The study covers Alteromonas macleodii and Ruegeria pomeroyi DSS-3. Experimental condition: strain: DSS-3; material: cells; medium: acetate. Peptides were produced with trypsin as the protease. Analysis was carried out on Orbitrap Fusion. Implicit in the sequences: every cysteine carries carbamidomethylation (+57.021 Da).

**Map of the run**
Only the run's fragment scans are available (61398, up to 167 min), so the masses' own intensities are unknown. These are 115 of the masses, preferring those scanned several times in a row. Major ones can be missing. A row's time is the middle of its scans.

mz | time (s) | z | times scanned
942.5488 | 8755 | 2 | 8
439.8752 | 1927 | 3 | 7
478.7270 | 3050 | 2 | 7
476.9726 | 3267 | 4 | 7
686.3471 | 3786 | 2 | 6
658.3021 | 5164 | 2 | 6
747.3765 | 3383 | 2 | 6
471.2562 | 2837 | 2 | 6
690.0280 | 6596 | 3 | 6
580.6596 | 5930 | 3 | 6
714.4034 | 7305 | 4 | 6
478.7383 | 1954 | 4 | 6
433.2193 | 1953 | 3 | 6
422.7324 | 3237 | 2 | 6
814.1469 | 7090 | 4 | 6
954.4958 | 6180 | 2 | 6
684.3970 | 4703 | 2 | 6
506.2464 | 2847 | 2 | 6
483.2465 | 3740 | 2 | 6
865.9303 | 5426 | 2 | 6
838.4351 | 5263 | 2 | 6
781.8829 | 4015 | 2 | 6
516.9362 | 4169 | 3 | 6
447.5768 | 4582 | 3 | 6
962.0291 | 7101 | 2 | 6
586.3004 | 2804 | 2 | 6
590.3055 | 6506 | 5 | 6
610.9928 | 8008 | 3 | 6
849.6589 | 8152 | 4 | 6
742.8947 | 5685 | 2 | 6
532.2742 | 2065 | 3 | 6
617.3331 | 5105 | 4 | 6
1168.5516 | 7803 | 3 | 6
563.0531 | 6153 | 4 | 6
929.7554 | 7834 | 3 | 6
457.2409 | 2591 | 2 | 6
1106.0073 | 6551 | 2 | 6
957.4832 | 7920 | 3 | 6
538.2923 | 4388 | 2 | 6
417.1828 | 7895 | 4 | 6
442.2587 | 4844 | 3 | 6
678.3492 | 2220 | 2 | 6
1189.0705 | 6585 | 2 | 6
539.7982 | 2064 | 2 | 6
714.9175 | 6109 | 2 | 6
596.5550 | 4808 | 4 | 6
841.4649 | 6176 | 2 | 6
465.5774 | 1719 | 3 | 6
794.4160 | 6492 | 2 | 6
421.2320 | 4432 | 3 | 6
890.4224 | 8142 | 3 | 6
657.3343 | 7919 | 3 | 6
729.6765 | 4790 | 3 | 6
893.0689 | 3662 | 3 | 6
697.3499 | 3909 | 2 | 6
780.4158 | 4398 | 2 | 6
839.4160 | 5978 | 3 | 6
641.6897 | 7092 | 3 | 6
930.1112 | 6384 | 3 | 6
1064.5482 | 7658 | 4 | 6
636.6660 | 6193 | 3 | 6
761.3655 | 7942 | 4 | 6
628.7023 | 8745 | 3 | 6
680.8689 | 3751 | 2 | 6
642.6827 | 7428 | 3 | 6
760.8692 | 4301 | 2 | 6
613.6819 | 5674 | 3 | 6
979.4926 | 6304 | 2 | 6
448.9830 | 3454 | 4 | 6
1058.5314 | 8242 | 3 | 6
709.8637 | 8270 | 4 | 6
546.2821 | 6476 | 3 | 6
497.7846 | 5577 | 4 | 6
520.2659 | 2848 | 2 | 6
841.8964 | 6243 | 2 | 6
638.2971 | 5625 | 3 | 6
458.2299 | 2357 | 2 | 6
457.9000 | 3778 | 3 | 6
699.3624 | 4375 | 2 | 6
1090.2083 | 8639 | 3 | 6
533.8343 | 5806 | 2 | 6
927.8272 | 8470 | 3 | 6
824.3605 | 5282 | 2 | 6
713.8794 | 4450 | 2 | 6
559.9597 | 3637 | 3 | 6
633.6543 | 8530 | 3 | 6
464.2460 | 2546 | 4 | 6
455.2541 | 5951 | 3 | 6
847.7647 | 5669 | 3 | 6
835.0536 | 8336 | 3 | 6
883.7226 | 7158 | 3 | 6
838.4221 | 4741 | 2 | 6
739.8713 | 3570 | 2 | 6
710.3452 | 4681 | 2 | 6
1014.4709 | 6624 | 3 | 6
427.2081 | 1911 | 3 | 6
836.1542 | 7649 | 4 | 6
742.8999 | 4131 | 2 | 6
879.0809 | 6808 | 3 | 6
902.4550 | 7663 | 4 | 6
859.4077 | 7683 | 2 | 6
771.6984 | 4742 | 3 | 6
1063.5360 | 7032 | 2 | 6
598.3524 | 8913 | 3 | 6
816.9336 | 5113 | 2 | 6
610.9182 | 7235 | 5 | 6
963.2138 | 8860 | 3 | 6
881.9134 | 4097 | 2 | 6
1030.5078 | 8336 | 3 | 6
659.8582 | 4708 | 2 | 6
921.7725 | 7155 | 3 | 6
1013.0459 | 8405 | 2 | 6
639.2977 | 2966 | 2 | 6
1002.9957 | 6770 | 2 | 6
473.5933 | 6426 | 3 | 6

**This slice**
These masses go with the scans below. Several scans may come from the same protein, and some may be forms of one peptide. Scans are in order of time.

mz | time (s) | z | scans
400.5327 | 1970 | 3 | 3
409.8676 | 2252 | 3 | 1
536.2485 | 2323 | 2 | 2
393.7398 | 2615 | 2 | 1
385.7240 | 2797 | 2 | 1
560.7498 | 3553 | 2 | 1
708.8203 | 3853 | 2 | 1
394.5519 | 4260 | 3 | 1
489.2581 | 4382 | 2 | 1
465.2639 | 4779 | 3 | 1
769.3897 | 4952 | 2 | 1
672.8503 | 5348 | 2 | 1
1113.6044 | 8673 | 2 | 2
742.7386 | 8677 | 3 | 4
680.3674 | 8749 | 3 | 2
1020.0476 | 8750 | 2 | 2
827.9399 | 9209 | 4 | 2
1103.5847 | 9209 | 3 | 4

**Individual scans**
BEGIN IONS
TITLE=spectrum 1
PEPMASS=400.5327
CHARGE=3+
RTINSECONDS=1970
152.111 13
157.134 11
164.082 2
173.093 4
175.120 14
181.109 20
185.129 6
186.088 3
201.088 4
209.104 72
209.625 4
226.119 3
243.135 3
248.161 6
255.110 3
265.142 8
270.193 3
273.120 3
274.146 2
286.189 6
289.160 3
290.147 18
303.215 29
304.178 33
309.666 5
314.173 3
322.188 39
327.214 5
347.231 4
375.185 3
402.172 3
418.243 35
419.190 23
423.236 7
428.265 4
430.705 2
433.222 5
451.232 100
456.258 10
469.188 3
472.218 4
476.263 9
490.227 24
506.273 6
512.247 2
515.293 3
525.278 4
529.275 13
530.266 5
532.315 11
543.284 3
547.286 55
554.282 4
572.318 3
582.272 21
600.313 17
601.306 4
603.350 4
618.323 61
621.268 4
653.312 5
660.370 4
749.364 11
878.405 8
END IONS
Candidate: HAIEMAEDRK (confidence 0.99)
What each peak is:
y2: 303.215
y2(2+): 152.111
y3: 418.243
y3(2+): 209.625
y4: 547.286
y4(2+): 274.146
y5: 618.323
y5(2+): 309.666
y6: 749.364
y6(2+): 375.185
y7: 878.405
b2: 209.104
b3: 322.188
b4: 451.232
b4(2+): 226.119
b5: 582.272
b6: 653.312
y2-NH3: 286.189
y4-H2O: 529.275
y4-H2O(2+): 265.142
y5-H2O: 600.313
y7-H2O(2+): 430.705
b3-H2O: 304.178
b4-H2O: 433.222
a2: 181.109
a4: 423.236
a5: 554.282
AI-CO internal: 157.134
AE-CO internal: 173.093
AI internal: 185.129
AE internal: 201.088
IE internal: 243.135
AIE internal: 314.173
AEDR internal: 472.218

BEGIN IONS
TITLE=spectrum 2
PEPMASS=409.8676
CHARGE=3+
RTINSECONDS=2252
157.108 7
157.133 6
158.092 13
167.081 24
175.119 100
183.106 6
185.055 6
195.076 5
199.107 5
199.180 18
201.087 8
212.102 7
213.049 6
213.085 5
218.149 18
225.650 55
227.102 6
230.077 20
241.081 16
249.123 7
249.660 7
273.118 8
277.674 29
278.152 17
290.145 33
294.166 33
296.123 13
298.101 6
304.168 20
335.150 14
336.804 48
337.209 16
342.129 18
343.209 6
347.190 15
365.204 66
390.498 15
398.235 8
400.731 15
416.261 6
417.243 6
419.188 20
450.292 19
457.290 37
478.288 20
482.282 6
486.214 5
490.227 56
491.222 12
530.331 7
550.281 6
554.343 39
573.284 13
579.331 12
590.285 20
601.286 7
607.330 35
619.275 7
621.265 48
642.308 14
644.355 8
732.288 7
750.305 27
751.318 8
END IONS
Candidate: RHAIEMAEDR (confidence 0.99)
What each peak is:
y1: 175.119
y2: 290.145
y3: 419.188
y4: 490.227
y5: 621.265
y6: 750.305
b2: 294.166
b3: 365.204
b3(2+): 183.106
b4: 478.288
b5: 607.330
b5(2+): 304.168
y1-H2O: 157.108
y1-NH3: 158.092
y2-NH3: 273.118
b3-H2O: 347.190
a3: 337.209
a4: 450.292
a5: 579.331
AE internal: 201.087

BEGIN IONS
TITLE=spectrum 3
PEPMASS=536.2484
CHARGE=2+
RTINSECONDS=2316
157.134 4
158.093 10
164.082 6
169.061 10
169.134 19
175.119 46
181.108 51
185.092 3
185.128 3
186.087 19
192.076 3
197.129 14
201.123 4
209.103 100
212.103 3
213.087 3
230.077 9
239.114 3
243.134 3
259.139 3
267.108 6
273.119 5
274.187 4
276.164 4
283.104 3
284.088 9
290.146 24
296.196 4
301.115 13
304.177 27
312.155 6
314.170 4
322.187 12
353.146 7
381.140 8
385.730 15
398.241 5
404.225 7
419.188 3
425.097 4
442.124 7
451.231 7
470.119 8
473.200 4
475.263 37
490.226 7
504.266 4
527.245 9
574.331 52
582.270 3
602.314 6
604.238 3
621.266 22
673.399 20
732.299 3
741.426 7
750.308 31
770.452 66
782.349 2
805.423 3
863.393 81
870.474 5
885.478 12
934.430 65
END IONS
Relative to scan 1, this peptide measures about 128.09 Da lighter. The peaks in common include that scan's b2, b3, b4 and b5. Shifted by that mass: that scan's y2 to 175.119 (y1 here), y3 to 290.146 (y2 here), y4 to 419.188 (y3 here), y5 to 490.226 (y4 here), y6 to 621.266 (y5 here).
Candidate: HAIEMAEDR (confidence 0.99)
What each peak is:
y1: 175.119
y2: 290.146
y3: 419.188
y4: 490.226
y5: 621.266
y6: 750.308
y7: 863.393
y8: 934.430
b2: 209.103
b3: 322.187
b4: 451.231
b5: 582.270
b7: 782.349
y1-NH3: 158.093
y2-NH3: 273.119
y4-NH3: 473.200
y5-NH3: 604.238
y6-H2O: 732.299
b3-H2O: 304.177
a2: 181.108
prec-H2O(2+): 527.245
AI-CO internal: 157.134
AI internal: 185.128
IE internal: 243.134
AIE internal: 314.170
Likely interfering peptide: ANDPVVAQTR (2+, m/z 535.78): b2 186.087, y2 276.164, b3 301.115, y3 404.225, y4 475.263, y5 574.331, y6 673.399, y7 770.452, y8 885.478

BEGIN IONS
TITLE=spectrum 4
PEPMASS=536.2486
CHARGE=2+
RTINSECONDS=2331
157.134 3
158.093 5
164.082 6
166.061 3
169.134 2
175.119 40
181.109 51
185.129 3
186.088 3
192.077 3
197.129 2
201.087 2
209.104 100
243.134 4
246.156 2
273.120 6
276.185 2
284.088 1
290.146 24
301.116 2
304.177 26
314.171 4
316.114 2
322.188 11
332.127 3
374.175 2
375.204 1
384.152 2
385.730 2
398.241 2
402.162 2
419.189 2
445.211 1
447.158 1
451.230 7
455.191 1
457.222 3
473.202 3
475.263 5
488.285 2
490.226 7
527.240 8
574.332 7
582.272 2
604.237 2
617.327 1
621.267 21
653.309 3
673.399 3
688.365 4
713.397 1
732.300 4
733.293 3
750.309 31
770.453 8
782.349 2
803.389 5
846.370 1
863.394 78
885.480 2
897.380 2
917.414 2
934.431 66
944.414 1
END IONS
Same precursor as scan 3 and at about the same time. Recurring here: scan 3's y1, y2, y3, y4, y5, y6, y7 and y8.
Candidate: HAIEMAEDR (confidence 0.99)
What each peak is:
y1: 175.119
y2: 290.146
y3: 419.189
y4: 490.226
y5: 621.267
y6: 750.309
y7: 863.394
y8: 934.431
b2: 209.104
b3: 322.188
b4: 451.230
b5: 582.272
b6: 653.309
b7: 782.349
b8: 897.380
y1-NH3: 158.093
y2-NH3: 273.120
y3-NH3: 402.162
y4-NH3: 473.202
y5-NH3: 604.237
y6-H2O: 732.300
y7-NH3: 846.370
b3-H2O: 304.177
a2: 181.109
prec-H2O(2+): 527.240
AI-CO internal: 157.134
AI internal: 185.129
AE internal: 201.087
IE internal: 243.134
AIE internal: 314.171
AED internal: 316.114
EMA internal: 332.127
IEM internal: 374.175
AIEM internal: 445.211
MAED internal: 447.158
Likely interfering peptide: ANDPVVAQTR (2+, m/z 535.78): b2 186.088, b3 301.116, y4 475.263, y5 574.332, y6 673.399, y7 770.453, y8 885.480

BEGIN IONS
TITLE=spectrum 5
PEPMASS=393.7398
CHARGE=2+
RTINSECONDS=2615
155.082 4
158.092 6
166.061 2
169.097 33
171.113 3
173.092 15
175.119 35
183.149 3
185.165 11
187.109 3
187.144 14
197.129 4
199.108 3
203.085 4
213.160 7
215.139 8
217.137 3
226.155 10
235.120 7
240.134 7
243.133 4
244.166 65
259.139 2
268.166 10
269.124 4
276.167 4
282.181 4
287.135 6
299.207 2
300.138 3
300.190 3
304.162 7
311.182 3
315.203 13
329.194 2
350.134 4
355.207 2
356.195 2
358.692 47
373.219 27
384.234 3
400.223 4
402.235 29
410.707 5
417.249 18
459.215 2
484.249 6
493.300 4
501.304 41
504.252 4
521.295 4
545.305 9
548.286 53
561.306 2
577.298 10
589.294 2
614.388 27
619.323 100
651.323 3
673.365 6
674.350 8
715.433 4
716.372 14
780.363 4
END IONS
Candidate: ATIVSAPK (confidence 0.99)
What each peak is:
y2: 244.166
y3: 315.203
y4: 402.235
y5: 501.304
y6: 614.388
y7: 715.433
b2: 173.092
y2-H2O: 226.155
b2-H2O: 155.082
b3-H2O: 268.166
IVS-H2O internal: 282.181
IVS internal: 300.190
Likely interfering peptide: APAMIER (2+, m/z 394.21): b2 169.097, y1 175.119, b3 240.134, y2 304.162, y3 417.249, y4 548.286, y5 619.323, y6 716.372

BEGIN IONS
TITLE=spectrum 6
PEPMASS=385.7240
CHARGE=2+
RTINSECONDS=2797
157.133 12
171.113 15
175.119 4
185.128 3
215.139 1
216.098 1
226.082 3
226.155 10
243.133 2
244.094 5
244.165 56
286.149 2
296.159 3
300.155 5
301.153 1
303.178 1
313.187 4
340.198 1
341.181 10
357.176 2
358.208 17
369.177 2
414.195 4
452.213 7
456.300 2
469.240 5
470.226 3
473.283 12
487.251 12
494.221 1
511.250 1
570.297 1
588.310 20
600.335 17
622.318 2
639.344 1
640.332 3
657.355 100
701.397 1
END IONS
Candidate: IGLENPK (confidence 0.99)
What each peak is:
y2: 244.165
y3: 358.208
y4: 487.251
y5: 600.335
y6: 657.355
b2: 171.113
y2-H2O: 226.155
y3-H2O: 340.198
y3-NH3: 341.181
y4-H2O: 469.240
y4-NH3: 470.226
y6-H2O: 639.344
y6-NH3: 640.332
LE-CO internal: 215.139
EN-CO internal: 216.098
EN-H2O internal: 226.082
LE internal: 243.133
EN internal: 244.094
GLEN internal: 414.195
Likely interfering peptide: ALDGLQR (2+, m/z 386.72): y1 175.119, b2 185.128, b3 300.155, y2 303.178, b4 357.176, y4 473.283, y5 588.310, y6 701.397

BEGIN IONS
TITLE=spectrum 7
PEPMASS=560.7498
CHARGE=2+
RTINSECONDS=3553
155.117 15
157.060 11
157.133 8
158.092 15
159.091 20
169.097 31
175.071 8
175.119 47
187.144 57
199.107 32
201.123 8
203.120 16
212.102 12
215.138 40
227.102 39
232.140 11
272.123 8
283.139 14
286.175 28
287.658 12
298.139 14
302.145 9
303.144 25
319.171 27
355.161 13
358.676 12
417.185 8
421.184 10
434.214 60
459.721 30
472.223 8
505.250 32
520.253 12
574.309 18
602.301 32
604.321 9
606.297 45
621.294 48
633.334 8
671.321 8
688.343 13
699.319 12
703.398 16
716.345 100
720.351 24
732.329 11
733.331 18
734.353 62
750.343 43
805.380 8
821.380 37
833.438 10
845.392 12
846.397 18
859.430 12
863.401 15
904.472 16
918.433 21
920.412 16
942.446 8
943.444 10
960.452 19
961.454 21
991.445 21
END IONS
Candidate: SDPAETVMDR (confidence 0.99)
What each peak is:
y1: 175.119
y3: 421.184
y4: 520.253
y6: 750.343
y7: 821.380
y8: 918.433
y8(2+): 459.721
y1-NH3: 158.092
y6-H2O: 732.329
a2: 175.071
a3: 272.123
PAE internal: 298.139
Likely interfering peptide: YRNPANPEQTWSGR (3+, m/z 559.27): y2 232.140, y3 319.171, b3 434.214, y4 505.250, b5 602.301, y5 606.297, b6 716.345, y6 734.353, y7 863.401, b8 942.446, y8 960.452

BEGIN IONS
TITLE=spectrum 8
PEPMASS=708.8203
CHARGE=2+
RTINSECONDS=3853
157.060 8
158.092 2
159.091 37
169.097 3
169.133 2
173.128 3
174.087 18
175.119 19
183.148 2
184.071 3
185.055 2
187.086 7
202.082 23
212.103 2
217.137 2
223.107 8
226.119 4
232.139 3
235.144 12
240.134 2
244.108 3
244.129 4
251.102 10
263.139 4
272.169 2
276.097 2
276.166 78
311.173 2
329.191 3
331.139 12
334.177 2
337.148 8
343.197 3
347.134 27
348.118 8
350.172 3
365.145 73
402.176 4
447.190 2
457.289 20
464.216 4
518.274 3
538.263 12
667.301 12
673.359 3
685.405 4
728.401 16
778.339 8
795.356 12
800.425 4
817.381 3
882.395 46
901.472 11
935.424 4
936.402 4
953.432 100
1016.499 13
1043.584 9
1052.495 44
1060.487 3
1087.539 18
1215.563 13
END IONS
Candidate: NSYVASQEFDTR (confidence 0.99)
What each peak is:
y1: 175.119
y2: 276.166
y4: 538.263
y5: 667.301
y6: 795.356
y7: 882.395
y8: 953.432
y9: 1052.495
y10: 1215.563
b2: 202.082
b3: 365.145
b4: 464.216
y1-NH3: 158.092
y6-NH3: 778.339
y8-H2O: 935.424
y8-NH3: 936.402
b2-H2O: 184.071
b2-NH3: 185.055
b3-H2O: 347.134
b3-NH3: 348.118
b4-NH3: 447.190
a2: 174.087
a3: 337.148
SY-CO internal: 223.107
YV-CO internal: 235.144
SY internal: 251.102
YV internal: 263.139
YVA internal: 334.177
SYV internal: 350.172

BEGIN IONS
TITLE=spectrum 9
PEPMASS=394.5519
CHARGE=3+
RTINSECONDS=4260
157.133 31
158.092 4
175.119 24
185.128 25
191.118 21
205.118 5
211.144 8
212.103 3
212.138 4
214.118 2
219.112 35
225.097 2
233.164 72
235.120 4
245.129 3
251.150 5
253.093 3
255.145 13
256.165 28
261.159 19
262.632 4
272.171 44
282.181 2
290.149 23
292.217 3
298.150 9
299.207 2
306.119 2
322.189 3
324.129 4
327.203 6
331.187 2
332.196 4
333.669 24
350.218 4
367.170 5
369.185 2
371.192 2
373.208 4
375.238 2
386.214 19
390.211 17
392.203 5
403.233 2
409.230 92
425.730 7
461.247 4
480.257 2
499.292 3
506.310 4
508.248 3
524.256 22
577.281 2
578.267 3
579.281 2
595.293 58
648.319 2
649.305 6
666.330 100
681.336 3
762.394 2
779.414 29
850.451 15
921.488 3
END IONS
Candidate: LFAALAADHPR (confidence 0.99)
What each peak is:
y1: 175.119
y2: 272.171
y3: 409.230
y3(2+): 205.118
y4: 524.256
y4(2+): 262.632
y5: 595.293
y5(2+): 298.150
y6: 666.330
y6(2+): 333.669
y7: 779.414
y7(2+): 390.211
y8: 850.451
y8(2+): 425.730
y9: 921.488
y9(2+): 461.247
b2: 261.159
b3: 332.196
b4: 403.233
y1-NH3: 158.092
y2-NH3: 255.145
y3-NH3: 392.203
y5-H2O: 577.281
y5-NH3: 578.267
y6-H2O: 648.319
y6-NH3: 649.305
y7-NH3: 762.394
a2: 233.164
a4: 375.238
AL-CO internal: 157.133
AL internal: 185.128
FA-CO internal: 191.118
FA internal: 219.112
DH-CO internal: 225.097
HP internal: 235.120
DH internal: 253.093
AAL internal: 256.165
FAA internal: 290.149
ADH internal: 324.129
AALA internal: 327.203
LAAD internal: 371.192

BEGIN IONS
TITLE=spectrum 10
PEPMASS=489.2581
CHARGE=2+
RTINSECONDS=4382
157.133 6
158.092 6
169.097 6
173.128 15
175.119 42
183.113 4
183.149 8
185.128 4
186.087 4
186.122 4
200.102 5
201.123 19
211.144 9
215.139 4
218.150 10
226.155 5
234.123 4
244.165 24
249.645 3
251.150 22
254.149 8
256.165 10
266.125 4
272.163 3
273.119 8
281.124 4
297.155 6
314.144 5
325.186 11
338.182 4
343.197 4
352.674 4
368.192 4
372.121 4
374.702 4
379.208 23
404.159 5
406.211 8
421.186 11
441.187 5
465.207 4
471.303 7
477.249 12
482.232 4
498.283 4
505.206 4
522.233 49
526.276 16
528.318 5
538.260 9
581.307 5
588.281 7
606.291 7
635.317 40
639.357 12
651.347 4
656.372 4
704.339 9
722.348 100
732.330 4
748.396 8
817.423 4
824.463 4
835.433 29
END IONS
Candidate: AALSLTMDR (confidence 0.99)
What each peak is:
y1: 175.119
y3: 421.186
y4: 522.233
y5: 635.317
y6: 722.348
y7: 835.433
b3: 256.165
b4: 343.197
y1-NH3: 158.092
y2-NH3: 273.119
y3-NH3: 404.159
y4-NH3: 505.206
y6-H2O: 704.339
y6-H2O(2+): 352.674
y7-H2O: 817.423
b4-H2O: 325.186
AL-CO internal: 157.133
LS-CO internal: 173.128
LS-H2O internal: 183.113
AL internal: 185.128
LS internal: 201.123
LT internal: 215.139
ALS-H2O internal: 254.149
ALS internal: 272.163
Likely interfering peptide: LHQFLPAQANVPK (3+, m/z 488.28): y2 244.165, b2 251.150, b3 379.208, b4 526.276, b5 639.357, y6 656.372, y8 824.463

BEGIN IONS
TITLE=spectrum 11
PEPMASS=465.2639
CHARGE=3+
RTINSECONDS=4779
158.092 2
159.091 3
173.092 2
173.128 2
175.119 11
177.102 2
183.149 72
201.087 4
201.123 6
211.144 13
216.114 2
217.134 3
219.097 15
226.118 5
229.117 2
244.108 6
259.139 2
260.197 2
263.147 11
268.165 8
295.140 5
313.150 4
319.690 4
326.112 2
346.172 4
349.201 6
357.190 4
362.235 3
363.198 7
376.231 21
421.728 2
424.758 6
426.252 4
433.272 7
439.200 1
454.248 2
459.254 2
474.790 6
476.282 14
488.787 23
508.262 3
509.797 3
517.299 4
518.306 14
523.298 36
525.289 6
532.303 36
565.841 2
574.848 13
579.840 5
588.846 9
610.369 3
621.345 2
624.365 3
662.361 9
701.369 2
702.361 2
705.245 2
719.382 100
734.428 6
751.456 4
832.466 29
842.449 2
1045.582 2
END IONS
Candidate: no confident match

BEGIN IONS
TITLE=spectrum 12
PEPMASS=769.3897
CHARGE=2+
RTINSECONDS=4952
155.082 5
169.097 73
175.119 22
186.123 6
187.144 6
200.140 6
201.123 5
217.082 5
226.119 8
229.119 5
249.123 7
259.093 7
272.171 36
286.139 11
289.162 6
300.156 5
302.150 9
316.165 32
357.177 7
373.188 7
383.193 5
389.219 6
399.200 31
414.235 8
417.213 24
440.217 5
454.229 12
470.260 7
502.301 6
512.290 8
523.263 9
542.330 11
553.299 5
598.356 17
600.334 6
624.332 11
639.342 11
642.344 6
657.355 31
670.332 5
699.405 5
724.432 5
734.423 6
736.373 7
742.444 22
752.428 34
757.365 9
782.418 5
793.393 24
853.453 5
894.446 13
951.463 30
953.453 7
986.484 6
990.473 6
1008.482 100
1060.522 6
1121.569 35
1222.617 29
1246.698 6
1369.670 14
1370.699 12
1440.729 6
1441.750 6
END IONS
Candidate: PAFTLGGTGGGVAYNR (confidence 0.99)
What each peak is:
y1: 175.119
y2: 289.162
y4: 523.263
y7: 736.373
y8: 793.393
y9: 894.446
y10: 951.463
y11: 1008.482
y12: 1121.569
y13: 1222.617
y15: 1440.729
b2: 169.097
b3: 316.165
b4: 417.213
y11-H2O: 990.473
b4-H2O: 399.200
b5-H2O: 512.290
a4: 389.219
FT internal: 249.123

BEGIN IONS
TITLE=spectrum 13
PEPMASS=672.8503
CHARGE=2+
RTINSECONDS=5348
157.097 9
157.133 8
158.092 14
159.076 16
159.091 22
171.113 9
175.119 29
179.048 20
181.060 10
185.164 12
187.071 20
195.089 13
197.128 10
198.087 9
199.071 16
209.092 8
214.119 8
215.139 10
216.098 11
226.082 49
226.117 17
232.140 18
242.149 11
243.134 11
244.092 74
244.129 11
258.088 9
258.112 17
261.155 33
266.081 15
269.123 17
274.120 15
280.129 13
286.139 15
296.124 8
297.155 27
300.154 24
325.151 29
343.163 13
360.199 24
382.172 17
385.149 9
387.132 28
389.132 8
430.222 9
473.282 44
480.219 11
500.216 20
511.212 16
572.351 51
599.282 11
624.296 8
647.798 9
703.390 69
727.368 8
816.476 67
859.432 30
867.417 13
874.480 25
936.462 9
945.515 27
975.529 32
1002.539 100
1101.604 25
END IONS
Candidate: ENVGELMVIQGR (confidence 0.99)
What each peak is:
y1: 175.119
y2: 232.140
y3: 360.199
y4: 473.282
y5: 572.351
y6: 703.390
y7: 816.476
y8: 945.515
y9: 1002.539
y10: 1101.604
b2: 244.092
b3: 343.163
y1-NH3: 158.092
b2-H2O: 226.082
b3-H2O: 325.151
b4-H2O: 382.172
b5-H2O: 511.212
b6-H2O: 624.296
a2: 216.098
VG internal: 157.097
GE-CO internal: 159.076
GE internal: 187.071
NV internal: 214.119
EL-CO internal: 215.139
IQ internal: 242.149
EL internal: 243.134
VGE internal: 286.139
GEL internal: 300.154

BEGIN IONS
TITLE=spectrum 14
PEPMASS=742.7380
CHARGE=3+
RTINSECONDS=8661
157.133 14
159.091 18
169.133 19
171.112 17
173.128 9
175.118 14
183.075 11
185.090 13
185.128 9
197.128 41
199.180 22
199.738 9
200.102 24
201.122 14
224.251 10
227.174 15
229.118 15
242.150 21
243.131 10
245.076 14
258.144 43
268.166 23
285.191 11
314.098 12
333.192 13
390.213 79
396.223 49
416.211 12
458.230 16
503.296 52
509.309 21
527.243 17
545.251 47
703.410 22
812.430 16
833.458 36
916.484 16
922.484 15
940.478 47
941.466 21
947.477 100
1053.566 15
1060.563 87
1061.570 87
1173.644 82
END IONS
Candidate: SGLEASPVAQILIDESLLGWK (confidence 0.99)
What each peak is:
y2: 333.192
y3: 390.213
y4: 503.296
y6: 703.410
y8: 947.477
y9: 1060.563
y10: 1173.644
b3: 258.144
b5: 458.230
b6: 545.251
b10: 940.478
b11: 1053.566
y20-NH3(2+): 1061.570
b6-H2O: 527.243
PV-CO internal: 169.133
GL internal: 171.112
SL-CO internal: 173.128
SP internal: 185.090
PV internal: 197.128
IL-CO internal: 199.180
AQ internal: 200.102
SL internal: 201.122
IL internal: 227.174
ID internal: 229.118
QI internal: 242.150
LE internal: 243.131
DE internal: 245.076
PVA internal: 268.166
PVAQ internal: 396.223
PVAQI internal: 509.309
imm. W: 159.091

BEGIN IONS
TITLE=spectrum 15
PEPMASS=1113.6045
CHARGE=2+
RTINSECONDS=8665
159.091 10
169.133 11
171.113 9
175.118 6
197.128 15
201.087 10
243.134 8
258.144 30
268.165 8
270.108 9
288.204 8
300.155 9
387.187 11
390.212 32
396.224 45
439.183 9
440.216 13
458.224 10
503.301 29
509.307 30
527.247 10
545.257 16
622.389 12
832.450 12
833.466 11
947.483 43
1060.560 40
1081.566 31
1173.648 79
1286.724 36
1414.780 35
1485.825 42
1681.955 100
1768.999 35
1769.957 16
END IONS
The same neutral mass as scan 14, in a different charge state and at about the same time. Shared peaks include that scan's b3, b5, b6, y3, y4, y8, y9 and y10.
Candidate: SGLEASPVAQILIDESLLGWK (confidence 0.99)
What each peak is:
y3: 390.212
y4: 503.301
y7: 832.450
y8: 947.483
y9: 1060.560
y10: 1173.648
y11: 1286.724
y12: 1414.780
y13: 1485.825
y15: 1681.955
y16: 1768.999
b3: 258.144
b4: 387.187
b5: 458.224
b6: 545.257
b5-H2O: 440.216
b6-H2O: 527.247
PV-CO internal: 169.133
GL internal: 171.113
PV internal: 197.128
EA internal: 201.087
LE internal: 243.134
PVA internal: 268.165
GLE internal: 300.155
PVAQ internal: 396.224
PVAQI internal: 509.307
PVAQIL internal: 622.389
imm. W: 159.091

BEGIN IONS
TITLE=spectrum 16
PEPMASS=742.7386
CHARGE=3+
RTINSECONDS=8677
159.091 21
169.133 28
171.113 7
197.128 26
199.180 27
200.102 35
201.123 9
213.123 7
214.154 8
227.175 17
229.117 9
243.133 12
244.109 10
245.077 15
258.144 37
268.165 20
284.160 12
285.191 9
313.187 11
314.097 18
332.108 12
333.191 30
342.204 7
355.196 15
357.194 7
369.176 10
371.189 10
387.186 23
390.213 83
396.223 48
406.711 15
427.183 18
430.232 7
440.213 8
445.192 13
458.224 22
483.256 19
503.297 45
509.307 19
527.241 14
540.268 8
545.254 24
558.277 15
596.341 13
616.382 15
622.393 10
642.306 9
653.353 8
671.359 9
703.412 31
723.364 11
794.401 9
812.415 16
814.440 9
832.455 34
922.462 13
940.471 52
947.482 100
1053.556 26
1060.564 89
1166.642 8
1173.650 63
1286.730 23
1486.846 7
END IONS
The same neutral mass as scan 15, in a different charge state and at about the same time. Shared peaks include that scan's b6, y3, y4, y7, y8, y9, y10 and y11.
Candidate: SGLEASPVAQILIDESLLGWK (confidence 0.99)
What each peak is:
y2: 333.191
y3: 390.213
y4: 503.297
y5: 616.382
y6: 703.412
y7: 832.455
y8: 947.482
y9: 1060.564
y10: 1173.650
y11: 1286.730
b3: 258.144
b4: 387.186
b5: 458.224
b6: 545.254
b7: 642.306
b9: 812.415
b10: 940.471
b11: 1053.556
b12: 1166.642
y7-H2O: 814.440
b4-H2O: 369.176
b5-H2O: 440.213
b6-H2O: 527.241
b8-H2O: 723.364
b9-H2O: 794.401
b10-H2O: 922.462
PV-CO internal: 169.133
GL internal: 171.113
PV internal: 197.128
IL-CO internal: 199.180
AQ internal: 200.102
SL internal: 201.123
IL internal: 227.175
ID internal: 229.117
LE internal: 243.133
GW internal: 244.109
DE internal: 245.077
PVA internal: 268.165
SPV internal: 284.160
AQI internal: 313.187
DES-H2O internal: 314.097
DES internal: 332.108
LID internal: 342.204
ASPV internal: 355.196
LGW internal: 357.194
GLEA internal: 371.189
PVAQ internal: 396.223
IDES internal: 445.192
PVAQI internal: 509.307
PVAQIL internal: 622.393
imm. W: 159.091

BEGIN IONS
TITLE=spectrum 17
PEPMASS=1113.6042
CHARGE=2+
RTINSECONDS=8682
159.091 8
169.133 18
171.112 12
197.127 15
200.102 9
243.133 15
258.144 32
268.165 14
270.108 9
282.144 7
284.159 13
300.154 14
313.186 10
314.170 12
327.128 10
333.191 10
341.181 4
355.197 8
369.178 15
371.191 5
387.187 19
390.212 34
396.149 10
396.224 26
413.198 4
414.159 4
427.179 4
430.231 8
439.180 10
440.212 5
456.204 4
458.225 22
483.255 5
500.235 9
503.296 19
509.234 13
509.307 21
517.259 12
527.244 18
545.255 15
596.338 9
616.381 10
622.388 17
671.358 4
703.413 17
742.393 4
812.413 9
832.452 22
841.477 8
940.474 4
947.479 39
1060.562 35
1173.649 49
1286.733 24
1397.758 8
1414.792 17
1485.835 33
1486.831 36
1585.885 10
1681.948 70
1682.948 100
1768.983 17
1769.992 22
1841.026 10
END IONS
Same neutral mass as scan 16, at another charge and at about the same time. Shared peaks include scan 16's y4, y5, y6, y7, y8, y9, y10 and y11.
Candidate: SGLEASPVAQILIDESLLGWK (confidence 0.99)
What each peak is:
y2: 333.191
y3: 390.212
y4: 503.296
y5: 616.381
y6: 703.413
y7: 832.452
y8: 947.479
y9: 1060.562
y10: 1173.649
y11: 1286.733
y12: 1414.792
y13: 1485.835
y15: 1681.948
y15(2+): 841.477
y16: 1768.983
b3: 258.144
b4: 387.187
b5: 458.225
b6: 545.255
b9: 812.413
b10: 940.474
y12-NH3: 1397.758
b4-H2O: 369.178
b5-H2O: 440.212
b6-H2O: 527.244
a5: 430.231
a6: 517.259
PV-CO internal: 169.133
GL internal: 171.112
PV internal: 197.127
AQ internal: 200.102
LE internal: 243.133
PVA internal: 268.165
GLE-H2O internal: 282.144
SPV internal: 284.159
GLE internal: 300.154
AQI internal: 313.186
LEA internal: 314.170
ASPV internal: 355.197
GLEA internal: 371.191
PVAQ internal: 396.224
PVAQI internal: 509.307
PVAQIL internal: 622.388
imm. W: 159.091
y13 M+1: 1486.831
y15 M+1: 1682.948
y16 M+1: 1769.992

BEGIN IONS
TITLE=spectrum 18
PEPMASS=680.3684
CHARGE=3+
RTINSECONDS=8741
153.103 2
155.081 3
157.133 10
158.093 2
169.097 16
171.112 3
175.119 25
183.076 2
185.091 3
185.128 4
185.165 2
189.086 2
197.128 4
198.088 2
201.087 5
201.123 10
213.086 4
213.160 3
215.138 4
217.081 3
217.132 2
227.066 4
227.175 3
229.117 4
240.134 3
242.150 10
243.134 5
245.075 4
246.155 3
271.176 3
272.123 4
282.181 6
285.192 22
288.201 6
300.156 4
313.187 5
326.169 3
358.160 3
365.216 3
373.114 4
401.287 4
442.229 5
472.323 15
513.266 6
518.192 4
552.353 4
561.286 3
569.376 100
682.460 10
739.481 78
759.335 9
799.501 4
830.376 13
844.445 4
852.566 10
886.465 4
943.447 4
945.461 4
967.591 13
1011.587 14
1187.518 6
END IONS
Candidate: AGLAEAMDALEDIGLPAIIR (confidence 0.99)
What each peak is:
y1: 175.119
y2: 288.201
y3: 401.287
y4: 472.323
y5: 569.376
y5(2+): 285.192
y6: 682.460
y7: 739.481
y8: 852.566
y9: 967.591
b3: 242.150
b4: 313.187
b5: 442.229
b6: 513.266
b8: 759.335
b9: 830.376
b10: 943.447
b12: 1187.518
y1-NH3: 158.093
y2-NH3: 271.176
y5-NH3: 552.353
LA-CO internal: 157.133
PA internal: 169.097
GL internal: 171.112
AE-H2O internal: 183.076
LA internal: 185.128
AE internal: 201.087
DI-CO internal: 201.123
LE-CO internal: 215.138
ED-CO internal: 217.081
ED-H2O internal: 227.066
II internal: 227.175
DI internal: 229.117
LE internal: 243.134
ED internal: 245.075
AEA internal: 272.123
LPA internal: 282.181
DAL internal: 300.156
LED internal: 358.160

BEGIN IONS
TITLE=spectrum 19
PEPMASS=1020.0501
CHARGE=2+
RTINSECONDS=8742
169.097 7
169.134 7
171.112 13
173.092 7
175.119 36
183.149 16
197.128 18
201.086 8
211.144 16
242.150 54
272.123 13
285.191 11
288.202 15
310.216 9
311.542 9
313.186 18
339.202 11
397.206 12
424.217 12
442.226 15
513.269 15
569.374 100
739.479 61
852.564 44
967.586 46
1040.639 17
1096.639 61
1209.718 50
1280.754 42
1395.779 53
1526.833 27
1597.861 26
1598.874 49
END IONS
Same neutral mass as scan 18, in a different charge state and at about the same time. The peaks in common include scan 18's b5, b6, y1, y2, y5, y7, y8 and y9.
Candidate: AGLAEAMDALEDIGLPAIIR (confidence 0.99)
What each peak is:
y1: 175.119
y2: 288.202
y5: 569.374
y7: 739.479
y8: 852.564
y9: 967.586
y10: 1096.639
y11: 1209.718
y12: 1280.754
y13: 1395.779
y14: 1526.833
y15: 1597.861
b3: 242.150
b4: 313.186
b5: 442.226
b6: 513.269
b5-H2O: 424.217
a4: 285.191
PA internal: 169.097
GL internal: 171.112
AE-CO internal: 173.092
LP-CO internal: 183.149
AE internal: 201.086
LP internal: 211.144
AEA internal: 272.123
GLPA internal: 339.202
y15 M+1: 1598.874

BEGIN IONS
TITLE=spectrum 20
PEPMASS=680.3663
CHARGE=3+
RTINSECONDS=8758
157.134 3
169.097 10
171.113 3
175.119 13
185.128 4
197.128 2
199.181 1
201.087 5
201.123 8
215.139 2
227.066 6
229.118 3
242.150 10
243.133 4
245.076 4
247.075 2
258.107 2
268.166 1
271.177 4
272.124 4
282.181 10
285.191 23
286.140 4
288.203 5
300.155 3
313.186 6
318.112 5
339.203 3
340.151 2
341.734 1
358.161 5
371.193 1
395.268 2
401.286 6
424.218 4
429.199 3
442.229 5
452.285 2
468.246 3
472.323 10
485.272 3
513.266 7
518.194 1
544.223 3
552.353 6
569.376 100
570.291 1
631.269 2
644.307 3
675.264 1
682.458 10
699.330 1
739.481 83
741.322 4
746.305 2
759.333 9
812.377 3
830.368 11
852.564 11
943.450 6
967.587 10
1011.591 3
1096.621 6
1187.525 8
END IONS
The same precursor as scan 18 and at about the same time. Shared peaks include scan 18's y3, y4, y5, y5(2+), y6, y7, y8 and y9.
Candidate: AGLAEAMDALEDIGLPAIIR (confidence 0.99)
What each peak is:
y1: 175.119
y2: 288.203
y3: 401.286
y4: 472.323
y5: 569.376
y5(2+): 285.191
y6: 682.458
y6(2+): 341.734
y7: 739.481
y8: 852.564
y9: 967.587
b3: 242.150
b4: 313.186
b5: 442.229
b6: 513.266
b7: 644.307
b8: 759.333
b9: 830.368
b10: 943.450
b12: 1187.525
y2-NH3: 271.177
y5-NH3: 552.353
b5-H2O: 424.218
b8-H2O: 741.322
a6: 485.272
LA-CO internal: 157.134
PA internal: 169.097
GL internal: 171.113
LA internal: 185.128
AE internal: 201.087
DI-CO internal: 201.123
LE-CO internal: 215.139
ED-H2O internal: 227.066
DI internal: 229.118
LE internal: 243.133
ED internal: 245.076
MD internal: 247.075
GLP internal: 268.166
AEA internal: 272.124
LPA internal: 282.181
DIG internal: 286.140
DAL internal: 300.155
AMD internal: 318.112
GLPA internal: 339.203
LED-H2O internal: 340.151
LED internal: 358.161
GLAE internal: 371.193
DALE internal: 429.199

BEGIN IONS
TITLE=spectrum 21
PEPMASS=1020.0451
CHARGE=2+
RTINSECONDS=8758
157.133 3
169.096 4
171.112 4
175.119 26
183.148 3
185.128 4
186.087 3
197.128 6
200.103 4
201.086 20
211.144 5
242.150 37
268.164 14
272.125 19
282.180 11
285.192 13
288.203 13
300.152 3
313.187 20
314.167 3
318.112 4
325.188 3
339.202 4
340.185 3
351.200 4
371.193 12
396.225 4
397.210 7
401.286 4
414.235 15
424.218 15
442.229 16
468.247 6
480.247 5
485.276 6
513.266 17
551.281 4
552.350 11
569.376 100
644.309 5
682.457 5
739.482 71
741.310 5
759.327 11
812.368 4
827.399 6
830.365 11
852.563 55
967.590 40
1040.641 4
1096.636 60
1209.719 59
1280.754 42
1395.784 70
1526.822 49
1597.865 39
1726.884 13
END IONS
Same neutral mass as scan 20, at another charge and at about the same time. The peaks in common include scan 20's y1, y2, y3, y5, y6, y7, y8 and y9.
Candidate: AGLAEAMDALEDIGLPAIIR (confidence 0.99)
What each peak is:
y1: 175.119
y2: 288.203
y3: 401.286
y5: 569.376
y6: 682.457
y7: 739.482
y8: 852.563
y9: 967.590
y10: 1096.636
y11: 1209.719
y12: 1280.754
y13: 1395.784
y14: 1526.822
y15: 1597.865
b3: 242.150
b4: 313.187
b5: 442.229
b6: 513.266
b7: 644.309
b8: 759.327
b9: 830.365
y5-NH3: 552.350
b5-H2O: 424.218
a4: 285.192
a5: 414.235
LA-CO internal: 157.133
PA internal: 169.096
GL internal: 171.112
LP-CO internal: 183.148
LA internal: 185.128
AE internal: 201.086
LP internal: 211.144
GLP internal: 268.164
AEA internal: 272.125
LPA internal: 282.180
AMD internal: 318.112
GLPA internal: 339.202
GLAE internal: 371.193

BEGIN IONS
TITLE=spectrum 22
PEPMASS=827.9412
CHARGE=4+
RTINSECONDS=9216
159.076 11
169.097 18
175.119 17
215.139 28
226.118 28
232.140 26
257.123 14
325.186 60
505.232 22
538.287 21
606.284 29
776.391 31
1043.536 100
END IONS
Candidate: EIPQVPLASGLETVLDALYQGAPAVAVTSADGR (confidence 0.60)
What each peak is:
y1: 175.119
y2: 232.140
y5: 505.232
y6: 606.284
y8: 776.391
y11: 1043.536
a2: 215.139
AS internal: 159.076
AP internal: 169.097
PQ internal: 226.118
QGA internal: 257.123
PQV internal: 325.186

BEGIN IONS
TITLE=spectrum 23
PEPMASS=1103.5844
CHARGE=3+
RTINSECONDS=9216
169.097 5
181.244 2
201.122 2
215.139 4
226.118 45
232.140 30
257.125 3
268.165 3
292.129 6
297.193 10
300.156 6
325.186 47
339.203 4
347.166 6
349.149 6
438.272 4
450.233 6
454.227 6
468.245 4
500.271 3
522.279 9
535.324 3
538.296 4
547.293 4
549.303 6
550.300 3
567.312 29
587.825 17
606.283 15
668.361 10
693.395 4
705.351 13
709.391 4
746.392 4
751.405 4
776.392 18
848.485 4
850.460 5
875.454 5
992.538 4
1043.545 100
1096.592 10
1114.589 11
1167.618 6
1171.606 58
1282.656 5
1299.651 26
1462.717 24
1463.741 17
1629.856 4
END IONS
Candidate: EIPQVPLASGLETVLDALYQGAPAVAVTSADGR (confidence 0.90)
What each peak is:
y2: 232.140
y3: 347.166
y6: 606.283
y7: 705.351
y8: 776.392
y9: 875.454
y11: 1043.545
y11(2+): 522.279
y12: 1114.589
y13: 1171.606
y14: 1299.651
y15: 1462.717
b4: 468.245
b5: 567.312
b8: 848.485
b10: 992.538
b4-H2O: 450.233
b5-H2O: 549.303
a2: 215.139
AP internal: 169.097
TV internal: 201.122
PQ internal: 226.118
QGA internal: 257.125
PAV internal: 268.165
YQ internal: 292.129
GLE internal: 300.156
PQV internal: 325.186
IPQ internal: 339.203
YQG internal: 349.149
IPQV internal: 438.272
PQVPL internal: 535.324

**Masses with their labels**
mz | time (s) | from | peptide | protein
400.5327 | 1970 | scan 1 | HAIEMAEDRK | carB
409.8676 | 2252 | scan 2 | RHAIEMAEDR | carB
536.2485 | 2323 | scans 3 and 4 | HAIEMAEDR | carB
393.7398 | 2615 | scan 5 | ATIVSAPK | carB
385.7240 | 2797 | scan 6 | IGLENPK | carB
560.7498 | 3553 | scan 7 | SDPAETVMDR | Zinc metalloprotease (Q5LSX8)
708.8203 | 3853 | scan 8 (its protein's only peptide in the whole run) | NSYVASQEFDTR | FixH protein, putative (Q5LMP2) (rests on one peptide)
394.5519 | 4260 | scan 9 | LFAALAADHPR | Zinc metalloprotease (Q5LSX8)
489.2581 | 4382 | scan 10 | AALSLTMDR | Zinc metalloprotease (Q5LSX8)
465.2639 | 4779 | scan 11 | unlabelled | -
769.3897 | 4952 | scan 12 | PAFTLGGTGGGVAYNR | carB
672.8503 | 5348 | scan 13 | ENVGELMVIQGR | Zinc metalloprotease (Q5LSX8)
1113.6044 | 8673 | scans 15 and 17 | SGLEASPVAQILIDESLLGWK | carB
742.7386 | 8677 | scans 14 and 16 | SGLEASPVAQILIDESLLGWK | carB
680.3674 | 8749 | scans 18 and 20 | AGLAEAMDALEDIGLPAIIR | carB
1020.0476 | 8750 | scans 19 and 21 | AGLAEAMDALEDIGLPAIIR | carB
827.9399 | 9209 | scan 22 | EIPQVPLASGLETVLDALYQGAPAVAVTSADGR (uncertain) | Zinc metalloprotease (Q5LSX8), if the peptide is right
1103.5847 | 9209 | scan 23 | EIPQVPLASGLETVLDALYQGAPAVAVTSADGR | Zinc metalloprotease (Q5LSX8)

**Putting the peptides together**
- Scans 1, 2, 3, 4, 5, 6, 12, 14, 15, 16, 17, 18, 19, 20 and 21: 8 peptides of Carbamoyl phosphate synthase large chain (carB, Q5LUX9). These scans cover residues 120-130, 139-153, 163-198 and 207-227 of its 1122 residues.
- Scans 7, 9, 10, 13 and 23: 5 peptides of Zinc metalloprotease (SPO1636, Q5LSX8). These scans cover residues 167-175, 284-337 and 345-356 of its 356 residues. Scan 22 may belong here too.